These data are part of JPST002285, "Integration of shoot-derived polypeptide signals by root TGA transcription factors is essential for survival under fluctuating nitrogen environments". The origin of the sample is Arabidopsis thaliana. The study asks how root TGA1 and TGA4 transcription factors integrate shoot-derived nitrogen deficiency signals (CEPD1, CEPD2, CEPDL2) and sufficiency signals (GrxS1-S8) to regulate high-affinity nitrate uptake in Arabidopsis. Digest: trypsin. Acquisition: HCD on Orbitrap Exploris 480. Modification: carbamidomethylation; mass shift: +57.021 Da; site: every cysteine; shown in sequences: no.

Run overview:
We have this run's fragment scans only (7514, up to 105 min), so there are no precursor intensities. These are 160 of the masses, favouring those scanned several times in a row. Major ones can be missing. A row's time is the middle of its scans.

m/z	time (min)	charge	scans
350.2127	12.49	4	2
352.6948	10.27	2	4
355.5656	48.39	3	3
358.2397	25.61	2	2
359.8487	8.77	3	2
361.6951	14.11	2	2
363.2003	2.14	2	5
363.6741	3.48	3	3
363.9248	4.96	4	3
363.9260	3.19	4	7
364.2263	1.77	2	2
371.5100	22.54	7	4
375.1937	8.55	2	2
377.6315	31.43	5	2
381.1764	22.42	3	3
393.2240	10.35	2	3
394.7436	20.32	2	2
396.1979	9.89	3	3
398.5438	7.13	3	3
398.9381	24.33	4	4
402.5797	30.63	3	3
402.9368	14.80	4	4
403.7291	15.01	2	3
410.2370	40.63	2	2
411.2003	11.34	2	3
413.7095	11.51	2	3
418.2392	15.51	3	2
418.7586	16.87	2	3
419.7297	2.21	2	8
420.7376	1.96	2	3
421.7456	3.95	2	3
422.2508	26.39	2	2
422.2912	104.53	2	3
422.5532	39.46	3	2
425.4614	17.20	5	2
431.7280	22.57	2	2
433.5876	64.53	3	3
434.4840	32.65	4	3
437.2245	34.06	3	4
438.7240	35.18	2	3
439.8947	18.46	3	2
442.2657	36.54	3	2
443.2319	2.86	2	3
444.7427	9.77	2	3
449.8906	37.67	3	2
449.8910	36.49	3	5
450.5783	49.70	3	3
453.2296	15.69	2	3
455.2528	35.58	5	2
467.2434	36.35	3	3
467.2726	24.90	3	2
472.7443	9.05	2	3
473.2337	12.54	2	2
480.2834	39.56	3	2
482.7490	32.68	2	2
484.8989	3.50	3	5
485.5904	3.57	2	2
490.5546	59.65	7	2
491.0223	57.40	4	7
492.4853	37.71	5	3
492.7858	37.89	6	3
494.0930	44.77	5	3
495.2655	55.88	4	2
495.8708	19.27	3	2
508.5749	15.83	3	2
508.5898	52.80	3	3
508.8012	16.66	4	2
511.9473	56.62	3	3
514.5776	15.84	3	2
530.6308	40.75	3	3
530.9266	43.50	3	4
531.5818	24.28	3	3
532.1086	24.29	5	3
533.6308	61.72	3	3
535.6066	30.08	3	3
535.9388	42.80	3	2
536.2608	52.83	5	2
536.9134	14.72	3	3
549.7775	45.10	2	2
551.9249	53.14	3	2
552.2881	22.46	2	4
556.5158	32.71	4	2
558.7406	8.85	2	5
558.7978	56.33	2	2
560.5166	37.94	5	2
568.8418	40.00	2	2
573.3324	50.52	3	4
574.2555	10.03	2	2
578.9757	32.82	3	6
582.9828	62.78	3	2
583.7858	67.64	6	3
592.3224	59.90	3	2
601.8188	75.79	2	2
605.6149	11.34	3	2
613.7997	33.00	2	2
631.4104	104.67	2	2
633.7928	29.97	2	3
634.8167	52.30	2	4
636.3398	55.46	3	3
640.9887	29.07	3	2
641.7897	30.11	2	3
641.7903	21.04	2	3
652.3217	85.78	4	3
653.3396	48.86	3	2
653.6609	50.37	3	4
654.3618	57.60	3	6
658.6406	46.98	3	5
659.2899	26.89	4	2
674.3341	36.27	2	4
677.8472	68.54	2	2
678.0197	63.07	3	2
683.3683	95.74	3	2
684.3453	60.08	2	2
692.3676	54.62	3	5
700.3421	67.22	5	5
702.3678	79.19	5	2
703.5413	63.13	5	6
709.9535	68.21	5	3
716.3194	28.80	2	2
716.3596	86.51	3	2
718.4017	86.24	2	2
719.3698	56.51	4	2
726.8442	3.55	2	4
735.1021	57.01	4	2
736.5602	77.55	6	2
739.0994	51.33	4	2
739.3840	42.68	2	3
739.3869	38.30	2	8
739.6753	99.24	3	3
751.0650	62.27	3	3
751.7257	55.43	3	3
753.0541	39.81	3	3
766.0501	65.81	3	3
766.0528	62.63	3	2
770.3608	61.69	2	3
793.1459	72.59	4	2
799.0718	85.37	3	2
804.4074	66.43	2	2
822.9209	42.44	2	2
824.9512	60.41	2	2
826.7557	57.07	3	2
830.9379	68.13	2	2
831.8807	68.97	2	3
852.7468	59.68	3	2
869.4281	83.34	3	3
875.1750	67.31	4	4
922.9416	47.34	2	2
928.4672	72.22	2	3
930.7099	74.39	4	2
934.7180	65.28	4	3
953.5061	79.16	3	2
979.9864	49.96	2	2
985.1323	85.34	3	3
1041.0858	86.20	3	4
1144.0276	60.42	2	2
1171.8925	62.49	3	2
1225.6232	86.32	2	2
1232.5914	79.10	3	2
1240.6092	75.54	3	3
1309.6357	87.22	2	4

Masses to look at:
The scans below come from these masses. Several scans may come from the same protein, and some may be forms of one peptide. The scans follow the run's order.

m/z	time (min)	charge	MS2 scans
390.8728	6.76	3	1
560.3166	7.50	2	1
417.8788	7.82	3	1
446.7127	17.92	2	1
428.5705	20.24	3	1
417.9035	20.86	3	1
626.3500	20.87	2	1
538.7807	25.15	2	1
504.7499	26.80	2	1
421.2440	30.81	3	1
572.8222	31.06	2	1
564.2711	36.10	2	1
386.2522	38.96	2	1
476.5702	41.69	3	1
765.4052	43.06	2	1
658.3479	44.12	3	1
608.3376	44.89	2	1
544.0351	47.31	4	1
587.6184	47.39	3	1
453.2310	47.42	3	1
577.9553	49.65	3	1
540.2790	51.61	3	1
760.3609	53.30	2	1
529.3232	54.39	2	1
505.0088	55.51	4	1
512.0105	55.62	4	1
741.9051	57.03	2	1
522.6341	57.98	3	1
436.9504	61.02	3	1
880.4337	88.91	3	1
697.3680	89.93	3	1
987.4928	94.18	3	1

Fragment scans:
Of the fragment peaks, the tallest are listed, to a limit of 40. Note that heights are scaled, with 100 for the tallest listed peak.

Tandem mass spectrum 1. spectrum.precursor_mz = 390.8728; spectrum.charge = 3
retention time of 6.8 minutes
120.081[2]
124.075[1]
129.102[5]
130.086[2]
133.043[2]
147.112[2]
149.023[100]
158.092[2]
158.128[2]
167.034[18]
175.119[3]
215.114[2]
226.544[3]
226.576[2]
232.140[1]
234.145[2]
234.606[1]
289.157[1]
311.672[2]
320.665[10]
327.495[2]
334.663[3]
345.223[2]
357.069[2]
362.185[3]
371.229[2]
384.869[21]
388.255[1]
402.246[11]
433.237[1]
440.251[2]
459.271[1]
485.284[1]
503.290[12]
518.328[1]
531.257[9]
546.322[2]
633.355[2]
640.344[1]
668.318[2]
Matched peaks:
ion	m/z
y1 +R	175.119
y3 +VQ	402.246
y4 +T	503.290
y5 +H	640.344
b4	371.229
b5 +C	531.257
b6 +H	668.318
b6^2	334.663
y1-NH3	158.092
y4-H2O	485.284
y5-H2O^2	311.672
precursor-H2O^3	384.869
imm C(cam)	133.043
Leading candidate: GLLSCHTVQR (0.99)

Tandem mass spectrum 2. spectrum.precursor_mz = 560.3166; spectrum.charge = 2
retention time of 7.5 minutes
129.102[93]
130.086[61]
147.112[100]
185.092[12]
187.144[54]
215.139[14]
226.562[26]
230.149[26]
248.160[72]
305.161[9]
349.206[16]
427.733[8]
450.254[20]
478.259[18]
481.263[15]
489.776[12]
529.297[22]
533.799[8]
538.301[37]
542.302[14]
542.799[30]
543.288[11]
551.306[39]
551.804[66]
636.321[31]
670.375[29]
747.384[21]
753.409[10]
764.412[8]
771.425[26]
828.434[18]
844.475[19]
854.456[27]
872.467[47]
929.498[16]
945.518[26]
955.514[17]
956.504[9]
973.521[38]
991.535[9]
Matched peaks:
ion	m/z
y1 +K	147.112
y2 +T	248.160
y3 +T	349.206
y9	991.535
b5	529.297
b7 +EL	771.425
b8 +T	872.467
b9 +T	973.521
y1-H2O	129.102
y1-NH3	130.086
y2-H2O	230.149
b7-H2O	753.409
b8-H2O	854.456
b8-H2O^2	427.733
b9-H2O	955.514
b9-NH3	956.504
b9-H2O^2	478.259
a8	844.475
a9	945.518
precursor-H2O^2	551.306
precursor-NH3^2	551.804
internal-LT-CO	187.144
internal-LT	215.139
Leading candidate: KDVVSELTTK (0.99)

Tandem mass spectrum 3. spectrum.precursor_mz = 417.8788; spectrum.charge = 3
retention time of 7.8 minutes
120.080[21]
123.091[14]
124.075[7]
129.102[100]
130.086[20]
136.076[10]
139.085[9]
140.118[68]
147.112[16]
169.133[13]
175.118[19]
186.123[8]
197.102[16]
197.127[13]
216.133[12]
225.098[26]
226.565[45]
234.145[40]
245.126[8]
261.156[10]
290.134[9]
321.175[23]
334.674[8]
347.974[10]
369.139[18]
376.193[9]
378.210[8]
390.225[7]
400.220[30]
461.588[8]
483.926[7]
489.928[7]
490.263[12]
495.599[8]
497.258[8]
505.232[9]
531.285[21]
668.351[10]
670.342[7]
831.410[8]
Matched peaks:
ion	m/z
y1 +R	175.118
y5	531.285
y6 +H	668.351
y6^2	334.674
y7 +Y	831.410
b2 +SH	225.098
a2	197.102
imm Y	136.076
Leading candidate: SHPVYHGLADR (0.99)

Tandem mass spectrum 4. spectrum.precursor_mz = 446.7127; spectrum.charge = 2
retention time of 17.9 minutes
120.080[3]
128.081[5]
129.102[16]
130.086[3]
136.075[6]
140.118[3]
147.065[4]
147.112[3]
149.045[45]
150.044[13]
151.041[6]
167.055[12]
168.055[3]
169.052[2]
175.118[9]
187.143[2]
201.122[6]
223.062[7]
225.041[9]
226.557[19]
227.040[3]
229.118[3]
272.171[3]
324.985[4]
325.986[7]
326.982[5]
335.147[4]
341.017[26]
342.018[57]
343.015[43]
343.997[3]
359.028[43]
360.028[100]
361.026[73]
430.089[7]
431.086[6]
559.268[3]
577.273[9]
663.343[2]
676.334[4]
Matched peaks:
ion	m/z
y1 +R	175.118
y2 +C	335.147
y4 +EL	577.273
y5 +V	676.334
y4-H2O	559.268
Leading candidate: ESVELCR (0.90)

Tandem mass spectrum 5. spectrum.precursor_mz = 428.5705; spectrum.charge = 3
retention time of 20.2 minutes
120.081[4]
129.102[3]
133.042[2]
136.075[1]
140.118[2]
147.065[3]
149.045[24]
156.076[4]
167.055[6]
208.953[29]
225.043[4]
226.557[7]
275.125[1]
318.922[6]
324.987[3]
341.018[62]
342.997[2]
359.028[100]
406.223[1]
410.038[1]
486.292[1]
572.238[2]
Matched peaks:
ion	m/z
y4	486.292
y1-H2O	129.102
imm Y	136.075
Leading candidate: QPQYAPLPIEK (0.60); alternatively another sequence or form (0.40)

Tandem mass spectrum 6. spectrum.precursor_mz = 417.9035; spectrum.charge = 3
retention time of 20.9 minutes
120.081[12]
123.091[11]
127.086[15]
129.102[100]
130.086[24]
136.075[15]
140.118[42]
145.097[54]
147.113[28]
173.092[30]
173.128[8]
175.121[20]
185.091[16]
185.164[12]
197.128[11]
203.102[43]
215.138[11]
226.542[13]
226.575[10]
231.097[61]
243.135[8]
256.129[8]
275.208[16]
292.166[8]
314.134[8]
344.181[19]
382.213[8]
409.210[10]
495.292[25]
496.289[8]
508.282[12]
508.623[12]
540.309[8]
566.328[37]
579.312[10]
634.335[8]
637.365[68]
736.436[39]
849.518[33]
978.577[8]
Matched peaks:
ion	m/z
y1 +K	147.113
y2 +K	275.208
y4 +GY	495.292
y5 +A	566.328
y6 +A	637.365
y7 +V	736.436
y8 +L	849.518
y10^2 +TE	540.309
b2 +AT	173.092
y1-H2O	129.102
y1-NH3	130.086
b3-H2O	256.129
a2	145.097
internal-TT-H2O	185.091
internal-TT	203.102
internal-EL-CO	215.138
internal-TE	231.097
internal-EL	243.135
internal-YK	292.166
internal-TEL	344.181
imm Y	136.075
Leading candidate: ATTELVAAGYKK (0.99)

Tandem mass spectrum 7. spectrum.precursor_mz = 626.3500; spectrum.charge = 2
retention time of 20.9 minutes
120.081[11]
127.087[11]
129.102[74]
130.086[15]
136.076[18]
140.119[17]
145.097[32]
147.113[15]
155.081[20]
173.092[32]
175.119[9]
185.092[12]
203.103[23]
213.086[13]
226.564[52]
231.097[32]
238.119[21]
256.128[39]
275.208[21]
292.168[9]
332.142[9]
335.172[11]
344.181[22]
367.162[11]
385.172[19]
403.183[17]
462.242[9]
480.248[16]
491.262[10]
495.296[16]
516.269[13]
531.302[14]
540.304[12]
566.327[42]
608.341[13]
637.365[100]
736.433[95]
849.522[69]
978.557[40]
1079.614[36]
The same neutral mass as scan 6, in a different charge state and at about the same time. Recurring here: that scan's y1, y2, y4, y5, y6, y7, y8 and y10^2.
Matched peaks:
ion	m/z
y1 +K	147.113
y2 +K	275.208
y4 +GY	495.296
y5 +A	566.327
y6 +A	637.365
y7 +V	736.433
y8 +L	849.522
y9 +E	978.557
y10 +T	1079.614
y10^2	540.304
b2 +AT	173.092
b4 +TE	403.183
b5 +L	516.269
y1-H2O	129.102
y1-NH3	130.086
y10-H2O^2	531.302
b2-H2O	155.081
b3-H2O	256.128
b4-H2O	385.172
a2	145.097
internal-TT-H2O	185.092
internal-TT	203.103
internal-TE-H2O	213.086
internal-TE	231.097
internal-YK	292.168
internal-TEL	344.181
imm Y	136.076
Leading candidate: ATTELVAAGYKK (0.99)

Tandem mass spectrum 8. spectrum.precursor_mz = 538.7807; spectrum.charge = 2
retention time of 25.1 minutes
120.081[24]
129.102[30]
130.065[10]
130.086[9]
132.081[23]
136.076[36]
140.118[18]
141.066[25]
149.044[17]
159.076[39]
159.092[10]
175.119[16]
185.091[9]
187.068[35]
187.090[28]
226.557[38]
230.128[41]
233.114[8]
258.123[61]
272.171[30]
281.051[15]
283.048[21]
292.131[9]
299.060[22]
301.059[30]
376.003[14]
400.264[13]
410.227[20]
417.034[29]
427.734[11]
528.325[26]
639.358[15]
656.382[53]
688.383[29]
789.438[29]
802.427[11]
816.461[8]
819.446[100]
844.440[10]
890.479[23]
Matched peaks:
ion	m/z
y8	819.446
y8^2	410.227
y9 +A	890.479
b2 +WA	258.123
y1-H2O	129.102
y1-NH3	130.086
y8-NH3	802.427
a2	230.128
imm W	159.092
Leading candidate: WAGQM[Oxidation]AVGLK (0.30); alternatively another sequence or form (0.70)

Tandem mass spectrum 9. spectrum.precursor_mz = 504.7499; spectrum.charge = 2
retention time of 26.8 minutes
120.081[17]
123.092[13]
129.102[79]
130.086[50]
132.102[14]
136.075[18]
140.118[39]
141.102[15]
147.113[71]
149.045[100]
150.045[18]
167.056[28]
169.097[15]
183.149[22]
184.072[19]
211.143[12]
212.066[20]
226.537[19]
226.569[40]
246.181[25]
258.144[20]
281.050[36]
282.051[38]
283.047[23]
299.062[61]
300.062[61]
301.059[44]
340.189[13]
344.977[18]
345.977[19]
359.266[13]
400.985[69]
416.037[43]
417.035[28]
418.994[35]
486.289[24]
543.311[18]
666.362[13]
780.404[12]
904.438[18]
Matched peaks:
ion	m/z
y1 +K	147.113
y2 +V	246.181
y3 +L	359.266
y5 +CF	666.362
y6 +N	780.404
y1-H2O	129.102
y1-NH3	130.086
b2-NH3	212.066
imm F	120.081
Leading candidate: NNNCFLVK (0.99)

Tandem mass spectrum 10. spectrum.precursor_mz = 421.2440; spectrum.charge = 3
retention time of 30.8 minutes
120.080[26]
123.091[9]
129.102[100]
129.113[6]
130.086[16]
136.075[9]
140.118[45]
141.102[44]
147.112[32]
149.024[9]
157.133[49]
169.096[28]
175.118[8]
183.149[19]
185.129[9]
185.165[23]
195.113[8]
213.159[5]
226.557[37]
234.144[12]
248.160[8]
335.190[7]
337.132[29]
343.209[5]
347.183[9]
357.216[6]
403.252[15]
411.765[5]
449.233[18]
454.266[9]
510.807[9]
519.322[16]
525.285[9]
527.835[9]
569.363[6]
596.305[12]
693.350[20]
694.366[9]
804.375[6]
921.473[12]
Matched peaks:
ion	m/z
y1 +K	147.112
y2 +T	248.160
y3 +S	335.190
y4 +N	449.233
y5 +F	596.305
y6 +P	693.350
y6^2	347.183
y8 +VE	921.473
y9^2 +K	525.285
b2 +VI	213.159
b5 +KVE	569.363
y1-H2O	129.102
y1-NH3	130.086
y7-H2O	804.375
a2	185.165
internal-KVEP	454.266
imm F	120.080
Leading candidate: VIKVEPFNSTK (0.99)

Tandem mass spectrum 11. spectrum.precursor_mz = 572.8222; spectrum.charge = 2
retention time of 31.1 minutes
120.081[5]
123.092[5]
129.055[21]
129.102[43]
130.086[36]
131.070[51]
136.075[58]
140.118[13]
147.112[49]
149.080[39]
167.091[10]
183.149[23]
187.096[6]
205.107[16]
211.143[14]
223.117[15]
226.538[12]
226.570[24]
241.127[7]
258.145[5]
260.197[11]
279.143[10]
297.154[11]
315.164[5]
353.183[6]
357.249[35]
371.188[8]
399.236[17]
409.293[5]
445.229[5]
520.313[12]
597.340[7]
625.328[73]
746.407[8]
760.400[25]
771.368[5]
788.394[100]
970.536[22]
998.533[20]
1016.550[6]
Matched peaks:
ion	m/z
y1 +K	147.112
y2 +L	260.197
y3 +P	357.249
y4 +Y	520.313
y6 +PE	746.407
b3 +RLE	399.236
b5 +PE	625.328
b6 +Y	788.394
b8 +PL	998.533
y1-H2O	129.102
y1-NH3	130.086
y8-H2O	970.536
b6-NH3	771.368
a5	597.340
a6	760.400
internal-PL-CO	183.149
internal-PL	211.143
imm Y	136.075
Leading candidate: RLEPEYPLK (0.99)

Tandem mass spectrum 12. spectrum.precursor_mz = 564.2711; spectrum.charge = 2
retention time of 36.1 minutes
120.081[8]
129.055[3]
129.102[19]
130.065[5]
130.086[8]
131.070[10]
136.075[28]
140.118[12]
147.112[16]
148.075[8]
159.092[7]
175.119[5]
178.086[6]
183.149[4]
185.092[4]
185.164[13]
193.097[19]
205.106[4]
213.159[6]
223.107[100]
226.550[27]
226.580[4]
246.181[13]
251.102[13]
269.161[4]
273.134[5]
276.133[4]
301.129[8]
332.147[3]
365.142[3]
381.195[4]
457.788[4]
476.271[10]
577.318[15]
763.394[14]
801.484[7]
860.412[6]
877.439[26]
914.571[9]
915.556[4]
Matched peaks:
ion	m/z
y1 +K	147.112
y2 +V	246.181
y4 +TE	476.271
y5 +T	577.318
y6 +W	763.394
y7 +N	877.439
b2 +SY	251.102
b3 +N	365.142
y1-H2O	129.102
y1-NH3	130.086
y7-NH3	860.412
a2	223.107
internal-NW-CO	273.134
internal-NW	301.129
internal-TTE	332.147
imm Y	136.075
imm W	159.092
Leading candidate: SYNWTTEVK (0.99)

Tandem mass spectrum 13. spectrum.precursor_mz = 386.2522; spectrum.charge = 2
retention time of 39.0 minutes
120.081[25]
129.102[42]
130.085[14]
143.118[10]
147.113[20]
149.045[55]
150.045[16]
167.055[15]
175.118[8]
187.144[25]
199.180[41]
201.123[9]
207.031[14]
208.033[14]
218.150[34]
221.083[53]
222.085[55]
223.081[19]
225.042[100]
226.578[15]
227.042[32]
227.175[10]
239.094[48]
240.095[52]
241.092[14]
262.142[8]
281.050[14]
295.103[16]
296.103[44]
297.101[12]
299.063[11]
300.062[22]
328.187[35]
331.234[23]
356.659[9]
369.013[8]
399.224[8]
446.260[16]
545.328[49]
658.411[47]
Matched peaks:
ion	m/z
y1 +K	147.113
y2 +A	218.150
y3 +I	331.234
y4 +D	446.260
y5 +V	545.328
y6 +L	658.411
b2 +IL	227.175
y1-H2O	129.102
y1-NH3	130.085
y2-NH3	201.123
a2	199.180
internal-LVD	328.187
internal-VDIA	399.224
Leading candidate: ILVDIAK (0.99)

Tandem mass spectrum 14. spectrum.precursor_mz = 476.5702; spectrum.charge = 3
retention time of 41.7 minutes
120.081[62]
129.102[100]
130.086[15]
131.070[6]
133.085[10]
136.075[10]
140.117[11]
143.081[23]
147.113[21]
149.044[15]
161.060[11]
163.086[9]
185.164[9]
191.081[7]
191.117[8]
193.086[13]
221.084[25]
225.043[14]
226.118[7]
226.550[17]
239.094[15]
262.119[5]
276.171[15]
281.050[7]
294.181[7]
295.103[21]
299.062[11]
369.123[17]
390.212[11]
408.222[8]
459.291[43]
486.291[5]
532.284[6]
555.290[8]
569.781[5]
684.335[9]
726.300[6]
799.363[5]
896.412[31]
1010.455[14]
Matched peaks:
ion	m/z
y1 +K	147.113
y2 +F	294.181
y3 +N	408.222
y4 +F	555.290
y5 +E	684.335
y6 +D	799.363
y7 +P	896.412
y8 +N	1010.455
y9^2 +K	569.781
b2 +AA	143.081
b5 +FKN	532.284
y1-H2O	129.102
y1-NH3	130.086
y2-H2O	276.171
y3-H2O	390.212
imm F	120.081
Leading candidate: AAFKNPDEFNFK (0.99)

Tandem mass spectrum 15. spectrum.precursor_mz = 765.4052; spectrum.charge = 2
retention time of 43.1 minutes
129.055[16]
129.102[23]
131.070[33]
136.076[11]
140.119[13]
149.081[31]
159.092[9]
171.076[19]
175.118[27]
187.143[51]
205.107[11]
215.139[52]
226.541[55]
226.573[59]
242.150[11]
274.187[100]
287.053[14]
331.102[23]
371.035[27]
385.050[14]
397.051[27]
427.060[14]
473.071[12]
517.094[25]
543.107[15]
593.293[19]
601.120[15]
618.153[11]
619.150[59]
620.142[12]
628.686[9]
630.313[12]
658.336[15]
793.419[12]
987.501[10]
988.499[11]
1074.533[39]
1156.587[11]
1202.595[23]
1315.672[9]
Matched peaks:
ion	m/z
y1 +R	175.118
y2 +V	274.187
y6	793.419
y8 +GH	987.501
y9 +S	1074.533
y10 +Q	1202.595
y11 +L	1315.672
y11^2	658.336
b2 +TL	215.139
a2	187.143
imm Y	136.076
y8 isotope	988.499
Leading candidate: TLLQSGHQYLDVR (0.99)

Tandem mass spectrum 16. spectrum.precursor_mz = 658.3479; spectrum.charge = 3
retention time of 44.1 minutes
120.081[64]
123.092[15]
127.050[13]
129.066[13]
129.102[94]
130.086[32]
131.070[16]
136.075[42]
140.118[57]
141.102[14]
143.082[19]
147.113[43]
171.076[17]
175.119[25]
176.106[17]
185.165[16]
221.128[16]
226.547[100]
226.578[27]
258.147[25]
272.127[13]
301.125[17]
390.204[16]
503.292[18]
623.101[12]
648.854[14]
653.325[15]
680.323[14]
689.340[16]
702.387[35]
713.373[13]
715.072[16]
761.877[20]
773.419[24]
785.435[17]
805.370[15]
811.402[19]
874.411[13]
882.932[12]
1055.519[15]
Matched peaks:
ion	m/z
y1 +R	175.119
y3 +SQ	390.204
y4 +L	503.292
y6 +AQ	702.387
y7 +A	773.419
b7	713.373
Leading candidate: LKASPTDGLSTEAAQLSQR (0.90)

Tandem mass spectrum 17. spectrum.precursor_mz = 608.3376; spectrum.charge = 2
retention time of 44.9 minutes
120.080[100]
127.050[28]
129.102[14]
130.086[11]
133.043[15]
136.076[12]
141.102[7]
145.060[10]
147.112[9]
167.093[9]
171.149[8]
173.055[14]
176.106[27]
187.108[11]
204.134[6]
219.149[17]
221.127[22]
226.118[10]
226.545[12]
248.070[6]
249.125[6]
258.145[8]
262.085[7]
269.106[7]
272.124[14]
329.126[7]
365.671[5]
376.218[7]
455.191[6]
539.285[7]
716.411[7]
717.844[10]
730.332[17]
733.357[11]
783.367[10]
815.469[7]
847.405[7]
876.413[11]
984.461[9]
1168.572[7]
Matched peaks:
ion	m/z
y7	716.411
y8 +V	815.469
Leading candidate: AESIVASVVANR (0.60); alternatively another sequence or form (0.40)

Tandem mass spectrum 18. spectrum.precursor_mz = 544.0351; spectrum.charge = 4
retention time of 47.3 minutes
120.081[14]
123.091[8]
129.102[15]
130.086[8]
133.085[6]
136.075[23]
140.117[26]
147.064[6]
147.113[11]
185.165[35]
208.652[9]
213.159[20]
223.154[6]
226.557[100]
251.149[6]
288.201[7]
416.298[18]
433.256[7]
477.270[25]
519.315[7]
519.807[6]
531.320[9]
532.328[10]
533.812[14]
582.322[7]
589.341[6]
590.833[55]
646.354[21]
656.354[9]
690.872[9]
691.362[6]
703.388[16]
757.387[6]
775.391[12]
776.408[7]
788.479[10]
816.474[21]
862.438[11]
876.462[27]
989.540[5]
Matched peaks:
ion	m/z
y1 +K	147.113
y3 +LR	416.298
y3^2	208.652
y4 +D	531.320
y5 +D	646.354
y6 +E	775.391
b3 +RLY	433.256
b4 +V	532.328
b5 +G	589.341
b6 +N	703.388
b7 +L	816.474
b8^2 +H	477.270
b9^2 +I	533.812
b10^2 +N	590.833
b11^2 +M	656.354
y1-H2O	129.102
y1-NH3	130.086
y6-H2O	757.387
b10-NH3^2	582.322
b12-NH3^2	691.362
a7	788.479
internal-LH-CO	223.154
internal-LH	251.149
imm Y	136.075
Leading candidate: RLYVGNLHINMSEDDLRK (0.99)

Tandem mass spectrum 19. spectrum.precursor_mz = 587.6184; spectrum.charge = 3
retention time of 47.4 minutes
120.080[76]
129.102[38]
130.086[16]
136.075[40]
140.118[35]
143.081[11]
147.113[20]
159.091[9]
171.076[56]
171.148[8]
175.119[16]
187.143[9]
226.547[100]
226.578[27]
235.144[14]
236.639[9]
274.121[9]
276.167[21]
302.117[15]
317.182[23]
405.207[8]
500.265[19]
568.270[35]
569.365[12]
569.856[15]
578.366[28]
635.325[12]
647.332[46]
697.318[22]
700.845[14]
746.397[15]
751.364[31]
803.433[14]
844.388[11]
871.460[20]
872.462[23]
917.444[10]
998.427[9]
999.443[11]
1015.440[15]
Matched peaks:
ion	m/z
y1 +R	175.119
y2 +T	276.167
y3 +E	405.207
y4 +Y	568.270
y5 +E	697.318
y6 +F	844.388
y8 +GN	1015.440
b4	500.265
b5 +F	647.332
b6 +V	746.397
b7 +G	803.433
y8-NH3	998.427
imm F	120.080
imm Y	136.075
Leading candidate: M[Oxidation]RPVFVGNFEYETR (0.99)

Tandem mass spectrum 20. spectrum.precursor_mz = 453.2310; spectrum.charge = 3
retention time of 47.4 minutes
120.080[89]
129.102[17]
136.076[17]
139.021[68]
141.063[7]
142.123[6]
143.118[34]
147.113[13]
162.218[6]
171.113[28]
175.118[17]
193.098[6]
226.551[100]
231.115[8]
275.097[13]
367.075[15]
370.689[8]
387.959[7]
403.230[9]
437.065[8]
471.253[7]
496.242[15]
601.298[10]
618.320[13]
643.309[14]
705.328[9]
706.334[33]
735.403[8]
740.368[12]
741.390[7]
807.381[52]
Matched peaks:
ion	m/z
y1 +K	147.113
y4 +GYE	496.242
y5 +F	643.309
y6 +P	740.368
y6^2	370.689
b4	471.253
b5 +F	618.320
y1-H2O	129.102
b5-NH3	601.298
imm F	120.080
imm Y	136.076
Leading candidate: KLDNFPFGYEK (0.99)

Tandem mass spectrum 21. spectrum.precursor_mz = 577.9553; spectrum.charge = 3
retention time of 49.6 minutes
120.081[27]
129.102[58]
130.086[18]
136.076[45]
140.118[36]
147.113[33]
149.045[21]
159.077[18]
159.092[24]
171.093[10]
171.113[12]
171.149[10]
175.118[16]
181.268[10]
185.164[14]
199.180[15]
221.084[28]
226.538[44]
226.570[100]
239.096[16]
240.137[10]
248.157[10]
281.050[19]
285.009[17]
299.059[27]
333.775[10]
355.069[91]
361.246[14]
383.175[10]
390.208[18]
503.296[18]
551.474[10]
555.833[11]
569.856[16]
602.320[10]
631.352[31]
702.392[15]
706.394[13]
Against scan 16, the neutral mass is about 241.18 Da lighter. The peaks in common include that scan's y1, y3, y4 and y6.
Matched peaks:
ion	m/z
y1 +R	175.118
y3 +SQ	390.208
y4 +L	503.296
y5 +Q	631.352
y6 +A	702.392
y11^2	602.320
b2 +AS	159.077
Leading candidate: ASPTDGLSTEAAQLSQR (0.90)

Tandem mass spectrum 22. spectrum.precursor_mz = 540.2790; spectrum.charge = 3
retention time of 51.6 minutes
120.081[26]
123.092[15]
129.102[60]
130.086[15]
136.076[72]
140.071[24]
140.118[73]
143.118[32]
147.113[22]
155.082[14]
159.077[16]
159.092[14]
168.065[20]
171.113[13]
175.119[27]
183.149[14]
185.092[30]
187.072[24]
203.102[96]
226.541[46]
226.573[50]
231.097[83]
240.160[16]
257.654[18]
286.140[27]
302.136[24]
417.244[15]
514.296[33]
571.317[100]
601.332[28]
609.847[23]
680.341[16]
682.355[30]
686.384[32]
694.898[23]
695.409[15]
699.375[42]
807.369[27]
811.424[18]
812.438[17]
Matched peaks:
ion	m/z
y1 +R	175.119
y3 +LE	417.244
y4 +P	514.296
y4^2	257.654
y5 +G	571.317
y6 +Q	699.375
b6	807.369
y6-NH3	682.355
imm Y	136.076
imm W	159.092
Leading candidate: YKWEAEIQGPLER (0.99)

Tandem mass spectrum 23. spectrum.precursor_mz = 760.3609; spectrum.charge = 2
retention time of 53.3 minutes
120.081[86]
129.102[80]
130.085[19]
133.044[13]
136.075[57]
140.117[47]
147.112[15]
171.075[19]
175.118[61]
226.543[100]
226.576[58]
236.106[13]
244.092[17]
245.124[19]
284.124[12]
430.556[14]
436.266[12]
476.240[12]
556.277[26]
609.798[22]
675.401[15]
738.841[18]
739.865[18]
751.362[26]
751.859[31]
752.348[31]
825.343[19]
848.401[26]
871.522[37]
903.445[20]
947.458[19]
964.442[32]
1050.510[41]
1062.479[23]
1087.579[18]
Matched peaks:
ion	m/z
y1 +R	175.118
y4 +FFS	556.277
y6 +YE	848.401
y7 +V	947.458
y8 +D	1062.479
y9^2 +R	609.798
b8	964.442
y2-NH3	245.124
b3-H2O	284.124
precursor-H2O^2	751.362
precursor-NH3^2	751.859
imm F	120.081
imm Y	136.075
Leading candidate: ATERDVYEFFSR (0.99)

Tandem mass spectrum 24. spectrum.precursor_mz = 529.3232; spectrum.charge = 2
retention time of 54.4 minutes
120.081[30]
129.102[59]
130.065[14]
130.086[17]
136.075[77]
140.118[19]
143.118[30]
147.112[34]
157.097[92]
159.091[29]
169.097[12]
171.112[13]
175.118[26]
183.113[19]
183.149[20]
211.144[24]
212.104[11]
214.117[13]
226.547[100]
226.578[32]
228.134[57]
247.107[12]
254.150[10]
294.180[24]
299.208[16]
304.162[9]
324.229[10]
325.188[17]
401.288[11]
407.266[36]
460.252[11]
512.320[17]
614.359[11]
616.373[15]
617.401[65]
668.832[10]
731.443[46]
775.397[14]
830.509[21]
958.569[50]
Matched peaks:
ion	m/z
y1 +K	147.112
y2 +F	294.180
y3 +L	407.266
y5 +PI	617.401
y6 +N	731.443
y7 +V	830.509
y9 +GA	958.569
b2 +VG	157.097
b3 +A	228.134
y1-NH3	130.086
a2	129.102
internal-AV-CO	143.118
internal-AV	171.112
internal-PI-CO	183.149
internal-PI	211.144
internal-NP	212.104
internal-VN	214.117
internal-PIL	324.229
internal-NPI	325.188
imm F	120.081
Leading candidate: VGAVNPILFK (0.99)

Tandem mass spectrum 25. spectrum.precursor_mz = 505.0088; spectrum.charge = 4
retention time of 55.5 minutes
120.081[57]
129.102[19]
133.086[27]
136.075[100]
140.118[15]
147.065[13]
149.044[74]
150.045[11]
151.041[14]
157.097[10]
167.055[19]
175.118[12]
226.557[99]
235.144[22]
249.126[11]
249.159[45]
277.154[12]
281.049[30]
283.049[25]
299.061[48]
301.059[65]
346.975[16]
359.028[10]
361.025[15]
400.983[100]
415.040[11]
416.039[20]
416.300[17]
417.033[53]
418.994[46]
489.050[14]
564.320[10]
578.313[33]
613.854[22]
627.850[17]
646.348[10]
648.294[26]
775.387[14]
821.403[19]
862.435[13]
Compared with scan 18, the neutral mass is about 156.11 Da lighter. The peaks in common include scan 18's y3, y5 and y6. Moved by the same mass, divided by the ion's charge: scan 18's b3 to 277.154 (b2 here), b11^2 to 578.313 (b10^2 here).
Matched peaks:
ion	m/z
y3 +LRK	416.300
y5 +DD	646.348
y6 +E	775.387
y7 +S	862.435
y14^2	821.403
b2 +LY	277.154
b10^2	578.313
y1-H2O	129.102
a2	249.159
imm Y	136.075
Leading candidate: LYVGNLHINMSEDDLRK (0.90)

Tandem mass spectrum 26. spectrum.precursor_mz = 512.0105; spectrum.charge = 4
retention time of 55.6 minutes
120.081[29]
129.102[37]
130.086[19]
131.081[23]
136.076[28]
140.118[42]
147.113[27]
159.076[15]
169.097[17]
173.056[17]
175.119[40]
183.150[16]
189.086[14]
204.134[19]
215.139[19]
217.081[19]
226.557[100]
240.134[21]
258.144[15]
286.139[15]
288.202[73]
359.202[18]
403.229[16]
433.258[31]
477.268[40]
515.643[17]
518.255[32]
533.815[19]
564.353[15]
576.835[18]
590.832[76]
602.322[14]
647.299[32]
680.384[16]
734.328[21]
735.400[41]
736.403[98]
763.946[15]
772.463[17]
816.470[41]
Relative to scan 18, the neutral mass is about 128.10 Da lighter. Shared peaks include that scan's b3, b7, b8^2, b9^2 and b10^2. Moved by the same mass: that scan's y3 to 288.202 (y2 here), y4 to 403.229 (y3 here), y5 to 518.255 (y4 here), y6 to 647.299 (y5 here).
Matched peaks:
ion	m/z
y1 +R	175.119
y2 +L	288.202
y3 +D	403.229
y4 +D	518.255
y5 +E	647.299
y6 +S	734.328
b3 +RLY	433.258
b7	816.470
b8^2 +H	477.268
b9^2 +I	533.815
b10^2 +N	590.832
imm Y	136.076
Leading candidate: RLYVGNLHINMSEDDLR (0.99)

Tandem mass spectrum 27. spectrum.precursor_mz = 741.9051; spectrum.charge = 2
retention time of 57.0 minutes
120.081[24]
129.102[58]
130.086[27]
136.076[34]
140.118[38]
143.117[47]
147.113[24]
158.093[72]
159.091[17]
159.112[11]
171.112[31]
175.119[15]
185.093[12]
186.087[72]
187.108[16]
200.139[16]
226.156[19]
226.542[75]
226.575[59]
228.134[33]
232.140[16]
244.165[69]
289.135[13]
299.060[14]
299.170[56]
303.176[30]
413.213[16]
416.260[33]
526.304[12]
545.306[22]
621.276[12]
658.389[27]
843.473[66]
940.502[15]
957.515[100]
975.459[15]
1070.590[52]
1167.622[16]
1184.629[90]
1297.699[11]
Matched peaks:
ion	m/z
y1 +R	175.119
y2 +G	232.140
y3 +A	303.176
y4 +I	416.260
y5 +E	545.306
y6 +L	658.389
y8 +GQ	843.473
y9 +N	957.515
y10 +L	1070.590
y11 +N	1184.629
b2 +NA	186.087
b3 +L	299.170
b4 +N	413.213
b5 +L	526.304
y11-NH3	1167.622
a2	158.093
internal-LN-CO	200.139
internal-LN	228.134
Leading candidate: NALNLNGQLEIAGR (0.99)

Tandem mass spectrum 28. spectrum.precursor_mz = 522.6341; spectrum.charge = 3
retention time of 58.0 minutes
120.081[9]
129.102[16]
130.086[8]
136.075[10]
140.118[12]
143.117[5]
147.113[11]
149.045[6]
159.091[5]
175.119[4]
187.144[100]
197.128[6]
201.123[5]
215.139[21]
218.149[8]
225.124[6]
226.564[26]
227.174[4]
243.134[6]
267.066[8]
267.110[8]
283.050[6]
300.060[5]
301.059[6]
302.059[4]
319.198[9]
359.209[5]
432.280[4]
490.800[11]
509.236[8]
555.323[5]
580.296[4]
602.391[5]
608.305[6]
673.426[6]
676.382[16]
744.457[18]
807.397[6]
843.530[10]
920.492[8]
Matched peaks:
ion	m/z
y1 +K	147.113
y2 +A	218.149
y3 +T	319.198
y4 +L	432.280
y6 +GI	602.391
y7 +A	673.426
y8 +A	744.457
y9 +V	843.530
y10^2 +H	490.800
y11^2 +E	555.323
y13^2 +LE	676.382
b2 +TL	215.139
y1-H2O	129.102
y1-NH3	130.086
y2-NH3	201.123
b2-H2O	197.128
a2	187.144
internal-LE-H2O	225.124
internal-LL	227.174
internal-LE	243.134
internal-EH	267.110
internal-LEEH	509.236
Leading candidate: TLLEEHVAAGILTAK (0.99)

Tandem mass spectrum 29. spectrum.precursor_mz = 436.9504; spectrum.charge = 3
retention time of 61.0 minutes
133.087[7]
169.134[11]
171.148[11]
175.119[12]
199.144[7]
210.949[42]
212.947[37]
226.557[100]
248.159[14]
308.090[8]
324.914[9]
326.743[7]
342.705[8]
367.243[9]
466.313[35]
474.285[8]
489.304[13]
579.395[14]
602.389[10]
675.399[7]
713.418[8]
Matched peaks:
ion	m/z
y2 +TK	248.159
y4 +LQ	489.304
y5 +L	602.389
b3 +RPL	367.243
b4 +V	466.313
b5 +L	579.395
y6-NH3	713.418
b3-H2O^2	175.119
Leading candidate: RPLVLQLLQTK (0.99)

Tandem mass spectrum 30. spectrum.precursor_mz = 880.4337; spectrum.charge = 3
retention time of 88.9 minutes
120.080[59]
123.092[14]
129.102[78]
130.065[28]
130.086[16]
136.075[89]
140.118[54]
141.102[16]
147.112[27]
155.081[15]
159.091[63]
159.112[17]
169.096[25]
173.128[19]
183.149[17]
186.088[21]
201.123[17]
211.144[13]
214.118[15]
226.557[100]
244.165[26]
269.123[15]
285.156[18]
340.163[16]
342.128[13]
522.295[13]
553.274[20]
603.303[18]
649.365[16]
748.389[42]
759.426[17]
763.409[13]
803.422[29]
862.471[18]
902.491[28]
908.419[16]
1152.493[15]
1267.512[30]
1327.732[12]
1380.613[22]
Matched peaks:
ion	m/z
y1 +K	147.112
y4 +DFI	522.295
y6 +PE	748.389
y7 +C	908.419
y9 +DE	1152.493
y10 +D	1267.512
y11 +L	1380.613
b2 +VN	214.118
b6	553.274
b8 +PL	763.409
b9 +V	862.471
y1-H2O	129.102
y1-NH3	130.086
internal-NPG	269.123
internal-VGQ	285.156
internal-PGNA	340.163
internal-PED	342.128
imm F	120.080
Leading candidate: VNPGNAPLVVGQLLDDECPEDFIK (0.90)

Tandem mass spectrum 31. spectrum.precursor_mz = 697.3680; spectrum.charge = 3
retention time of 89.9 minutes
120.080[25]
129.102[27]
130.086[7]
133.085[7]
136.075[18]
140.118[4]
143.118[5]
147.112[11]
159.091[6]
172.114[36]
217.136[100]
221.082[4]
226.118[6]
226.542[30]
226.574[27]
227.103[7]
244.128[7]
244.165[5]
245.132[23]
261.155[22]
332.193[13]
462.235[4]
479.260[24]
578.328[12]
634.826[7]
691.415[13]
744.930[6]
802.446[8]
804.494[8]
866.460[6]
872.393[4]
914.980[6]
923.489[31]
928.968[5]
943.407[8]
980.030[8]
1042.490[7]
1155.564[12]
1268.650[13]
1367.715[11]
Matched peaks:
ion	m/z
y1 +K	147.112
y2 +N	261.155
y3 +A	332.193
y4 +F	479.260
y5 +V	578.328
y6 +L	691.415
y7 +L	804.494
y15^2	866.460
y16^2 +N	923.489
y17^2 +L	980.030
b2 +ML	245.132
y1-H2O	129.102
y1-NH3	130.086
y2-NH3	244.128
y4-NH3	462.235
y16-NH3^2	914.980
a2	217.136
imm F	120.080
Leading candidate: MLNEDELRDAVLLVFANK (0.99)

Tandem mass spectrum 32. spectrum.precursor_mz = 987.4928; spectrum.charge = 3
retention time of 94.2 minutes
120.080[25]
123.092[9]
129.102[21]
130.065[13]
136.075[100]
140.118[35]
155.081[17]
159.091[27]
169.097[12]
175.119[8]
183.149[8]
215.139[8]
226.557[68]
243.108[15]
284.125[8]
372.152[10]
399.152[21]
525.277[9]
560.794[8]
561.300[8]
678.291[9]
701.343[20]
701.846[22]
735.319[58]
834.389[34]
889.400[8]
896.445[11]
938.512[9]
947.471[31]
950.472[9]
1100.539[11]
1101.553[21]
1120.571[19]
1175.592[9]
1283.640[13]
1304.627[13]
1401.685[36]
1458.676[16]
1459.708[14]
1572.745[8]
Matched peaks:
ion	m/z
y1 +R	175.119
y6	678.291
y7 +G	735.319
y8 +V	834.389
y9 +L	947.471
y11 +DI	1175.592
y14 +PAD	1458.676
y15 +N	1572.745
y21^2	1100.539
b2 +NQ	243.108
b3 +E	372.152
b7	889.400
internal-PAD	284.125
internal-PADD	399.152
imm F	120.080
Leading candidate: NQEFLEQVSSLLNPADDILVGCQSGAR (0.90)

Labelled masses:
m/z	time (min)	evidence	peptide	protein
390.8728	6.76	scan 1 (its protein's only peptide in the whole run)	GLLSCHTVQR	hypothetical protein (A0A7G2F241) (rests on one peptide)
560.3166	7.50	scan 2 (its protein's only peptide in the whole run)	KDVVSELTTK	INO80 (rests on one peptide)
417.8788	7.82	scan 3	SHPVYHGLADR	DRP3A
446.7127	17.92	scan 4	ESVELCR	ACA2 (or a close relative)
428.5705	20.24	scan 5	QPQYAPLPIEK (uncertain)	ATPA, if the peptide is right
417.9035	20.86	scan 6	ATTELVAAGYKK	STR18
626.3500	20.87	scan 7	ATTELVAAGYKK	STR18
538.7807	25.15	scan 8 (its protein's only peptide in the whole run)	WAGQM[Oxidation]AVGLK (only a guess)	BGAL6, if the peptide is right (rests on one peptide)
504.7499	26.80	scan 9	NNNCFLVK	RPL28A
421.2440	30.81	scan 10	VIKVEPFNSTK	ACA2 (or a close relative)
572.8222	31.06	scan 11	RLEPEYPLK	BAG7
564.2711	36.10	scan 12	SYNWTTEVK	BAG7
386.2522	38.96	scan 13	ILVDIAK	CCT7
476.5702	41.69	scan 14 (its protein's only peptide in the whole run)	AAFKNPDEFNFK	At3g60360 (rests on one peptide)
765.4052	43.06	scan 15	TLLQSGHQYLDVR	STR18
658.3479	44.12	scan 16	LKASPTDGLSTEAAQLSQR	ACA2
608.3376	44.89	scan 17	AESIVASVVANR (uncertain)	PER44, if the peptide is right
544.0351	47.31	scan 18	RLYVGNLHINMSEDDLRK	Splicing factor, CC1-like protein (F4ILE1)
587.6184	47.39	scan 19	M[Oxidation]RPVFVGNFEYETR	RS31
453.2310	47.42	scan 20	KLDNFPFGYEK	RS31
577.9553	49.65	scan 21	ASPTDGLSTEAAQLSQR	ACA2
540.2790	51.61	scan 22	YKWEAEIQGPLER	BAG7
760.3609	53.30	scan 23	ATERDVYEFFSR	Splicing factor, CC1-like protein (F4ILE1)
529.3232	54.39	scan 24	VGAVNPILFK	EXPB3
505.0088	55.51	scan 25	LYVGNLHINMSEDDLRK	Splicing factor, CC1-like protein (F4ILE1)
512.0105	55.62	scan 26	RLYVGNLHINMSEDDLR	Splicing factor, CC1-like protein (F4ILE1)
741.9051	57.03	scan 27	NALNLNGQLEIAGR	Splicing factor, CC1-like protein (F4ILE1)
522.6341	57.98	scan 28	TLLEEHVAAGILTAK	PRP40A
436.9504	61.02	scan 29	RPLVLQLLQTK	DRP3A
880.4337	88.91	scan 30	VNPGNAPLVVGQLLDDECPEDFIK	CHC1 (or a close relative)
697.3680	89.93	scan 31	MLNEDELRDAVLLVFANK	ARF1 (or a close relative)
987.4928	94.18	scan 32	NQEFLEQVSSLLNPADDILVGCQSGAR	STR18

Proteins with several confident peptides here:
- Scans 3 and 29: 2 peptides of Dynamin-related protein 3A (DRP3A, Q8S944). These scans cover residues 95-105 and 297-307 of its 808 residues.
- Scans 4, 10, 16 and 21: 4 peptides of Calcium-transporting ATPase 2, plasma membrane-type (ACA2, O81108). These scans cover residues 126-144, 548-558 and 664-670 of its 1014 residues. 2 of the peptides could also come from a close relative.
- Scans 6, 7, 15 and 32: 3 peptides of Thiosulfate sulfurtransferase 18 (STR18, Q9FKW8). These scans cover residues 24-36, 67-93 and 97-108 of its 136 residues.
- Scans 11, 12 and 22: 3 peptides of BAG family molecular chaperone regulator 7 (BAG7, Q9LVA0). These scans cover residues 82-90, 129-141 and 204-212 of its 446 residues.
- Scans 18, 23, 25, 26 and 27: 5 peptides of Splicing factor, CC1-like protein (At2g16940, F4ILE1). These scans cover residues 242-253, 335-352 and 389-402 of its 610 residues.
- Scans 19 and 20: 2 peptides of Serine/arginine-rich splicing factor RS31 (RS31, P92964). These scans cover residues 1-14 and 54-64 of its 264 residues.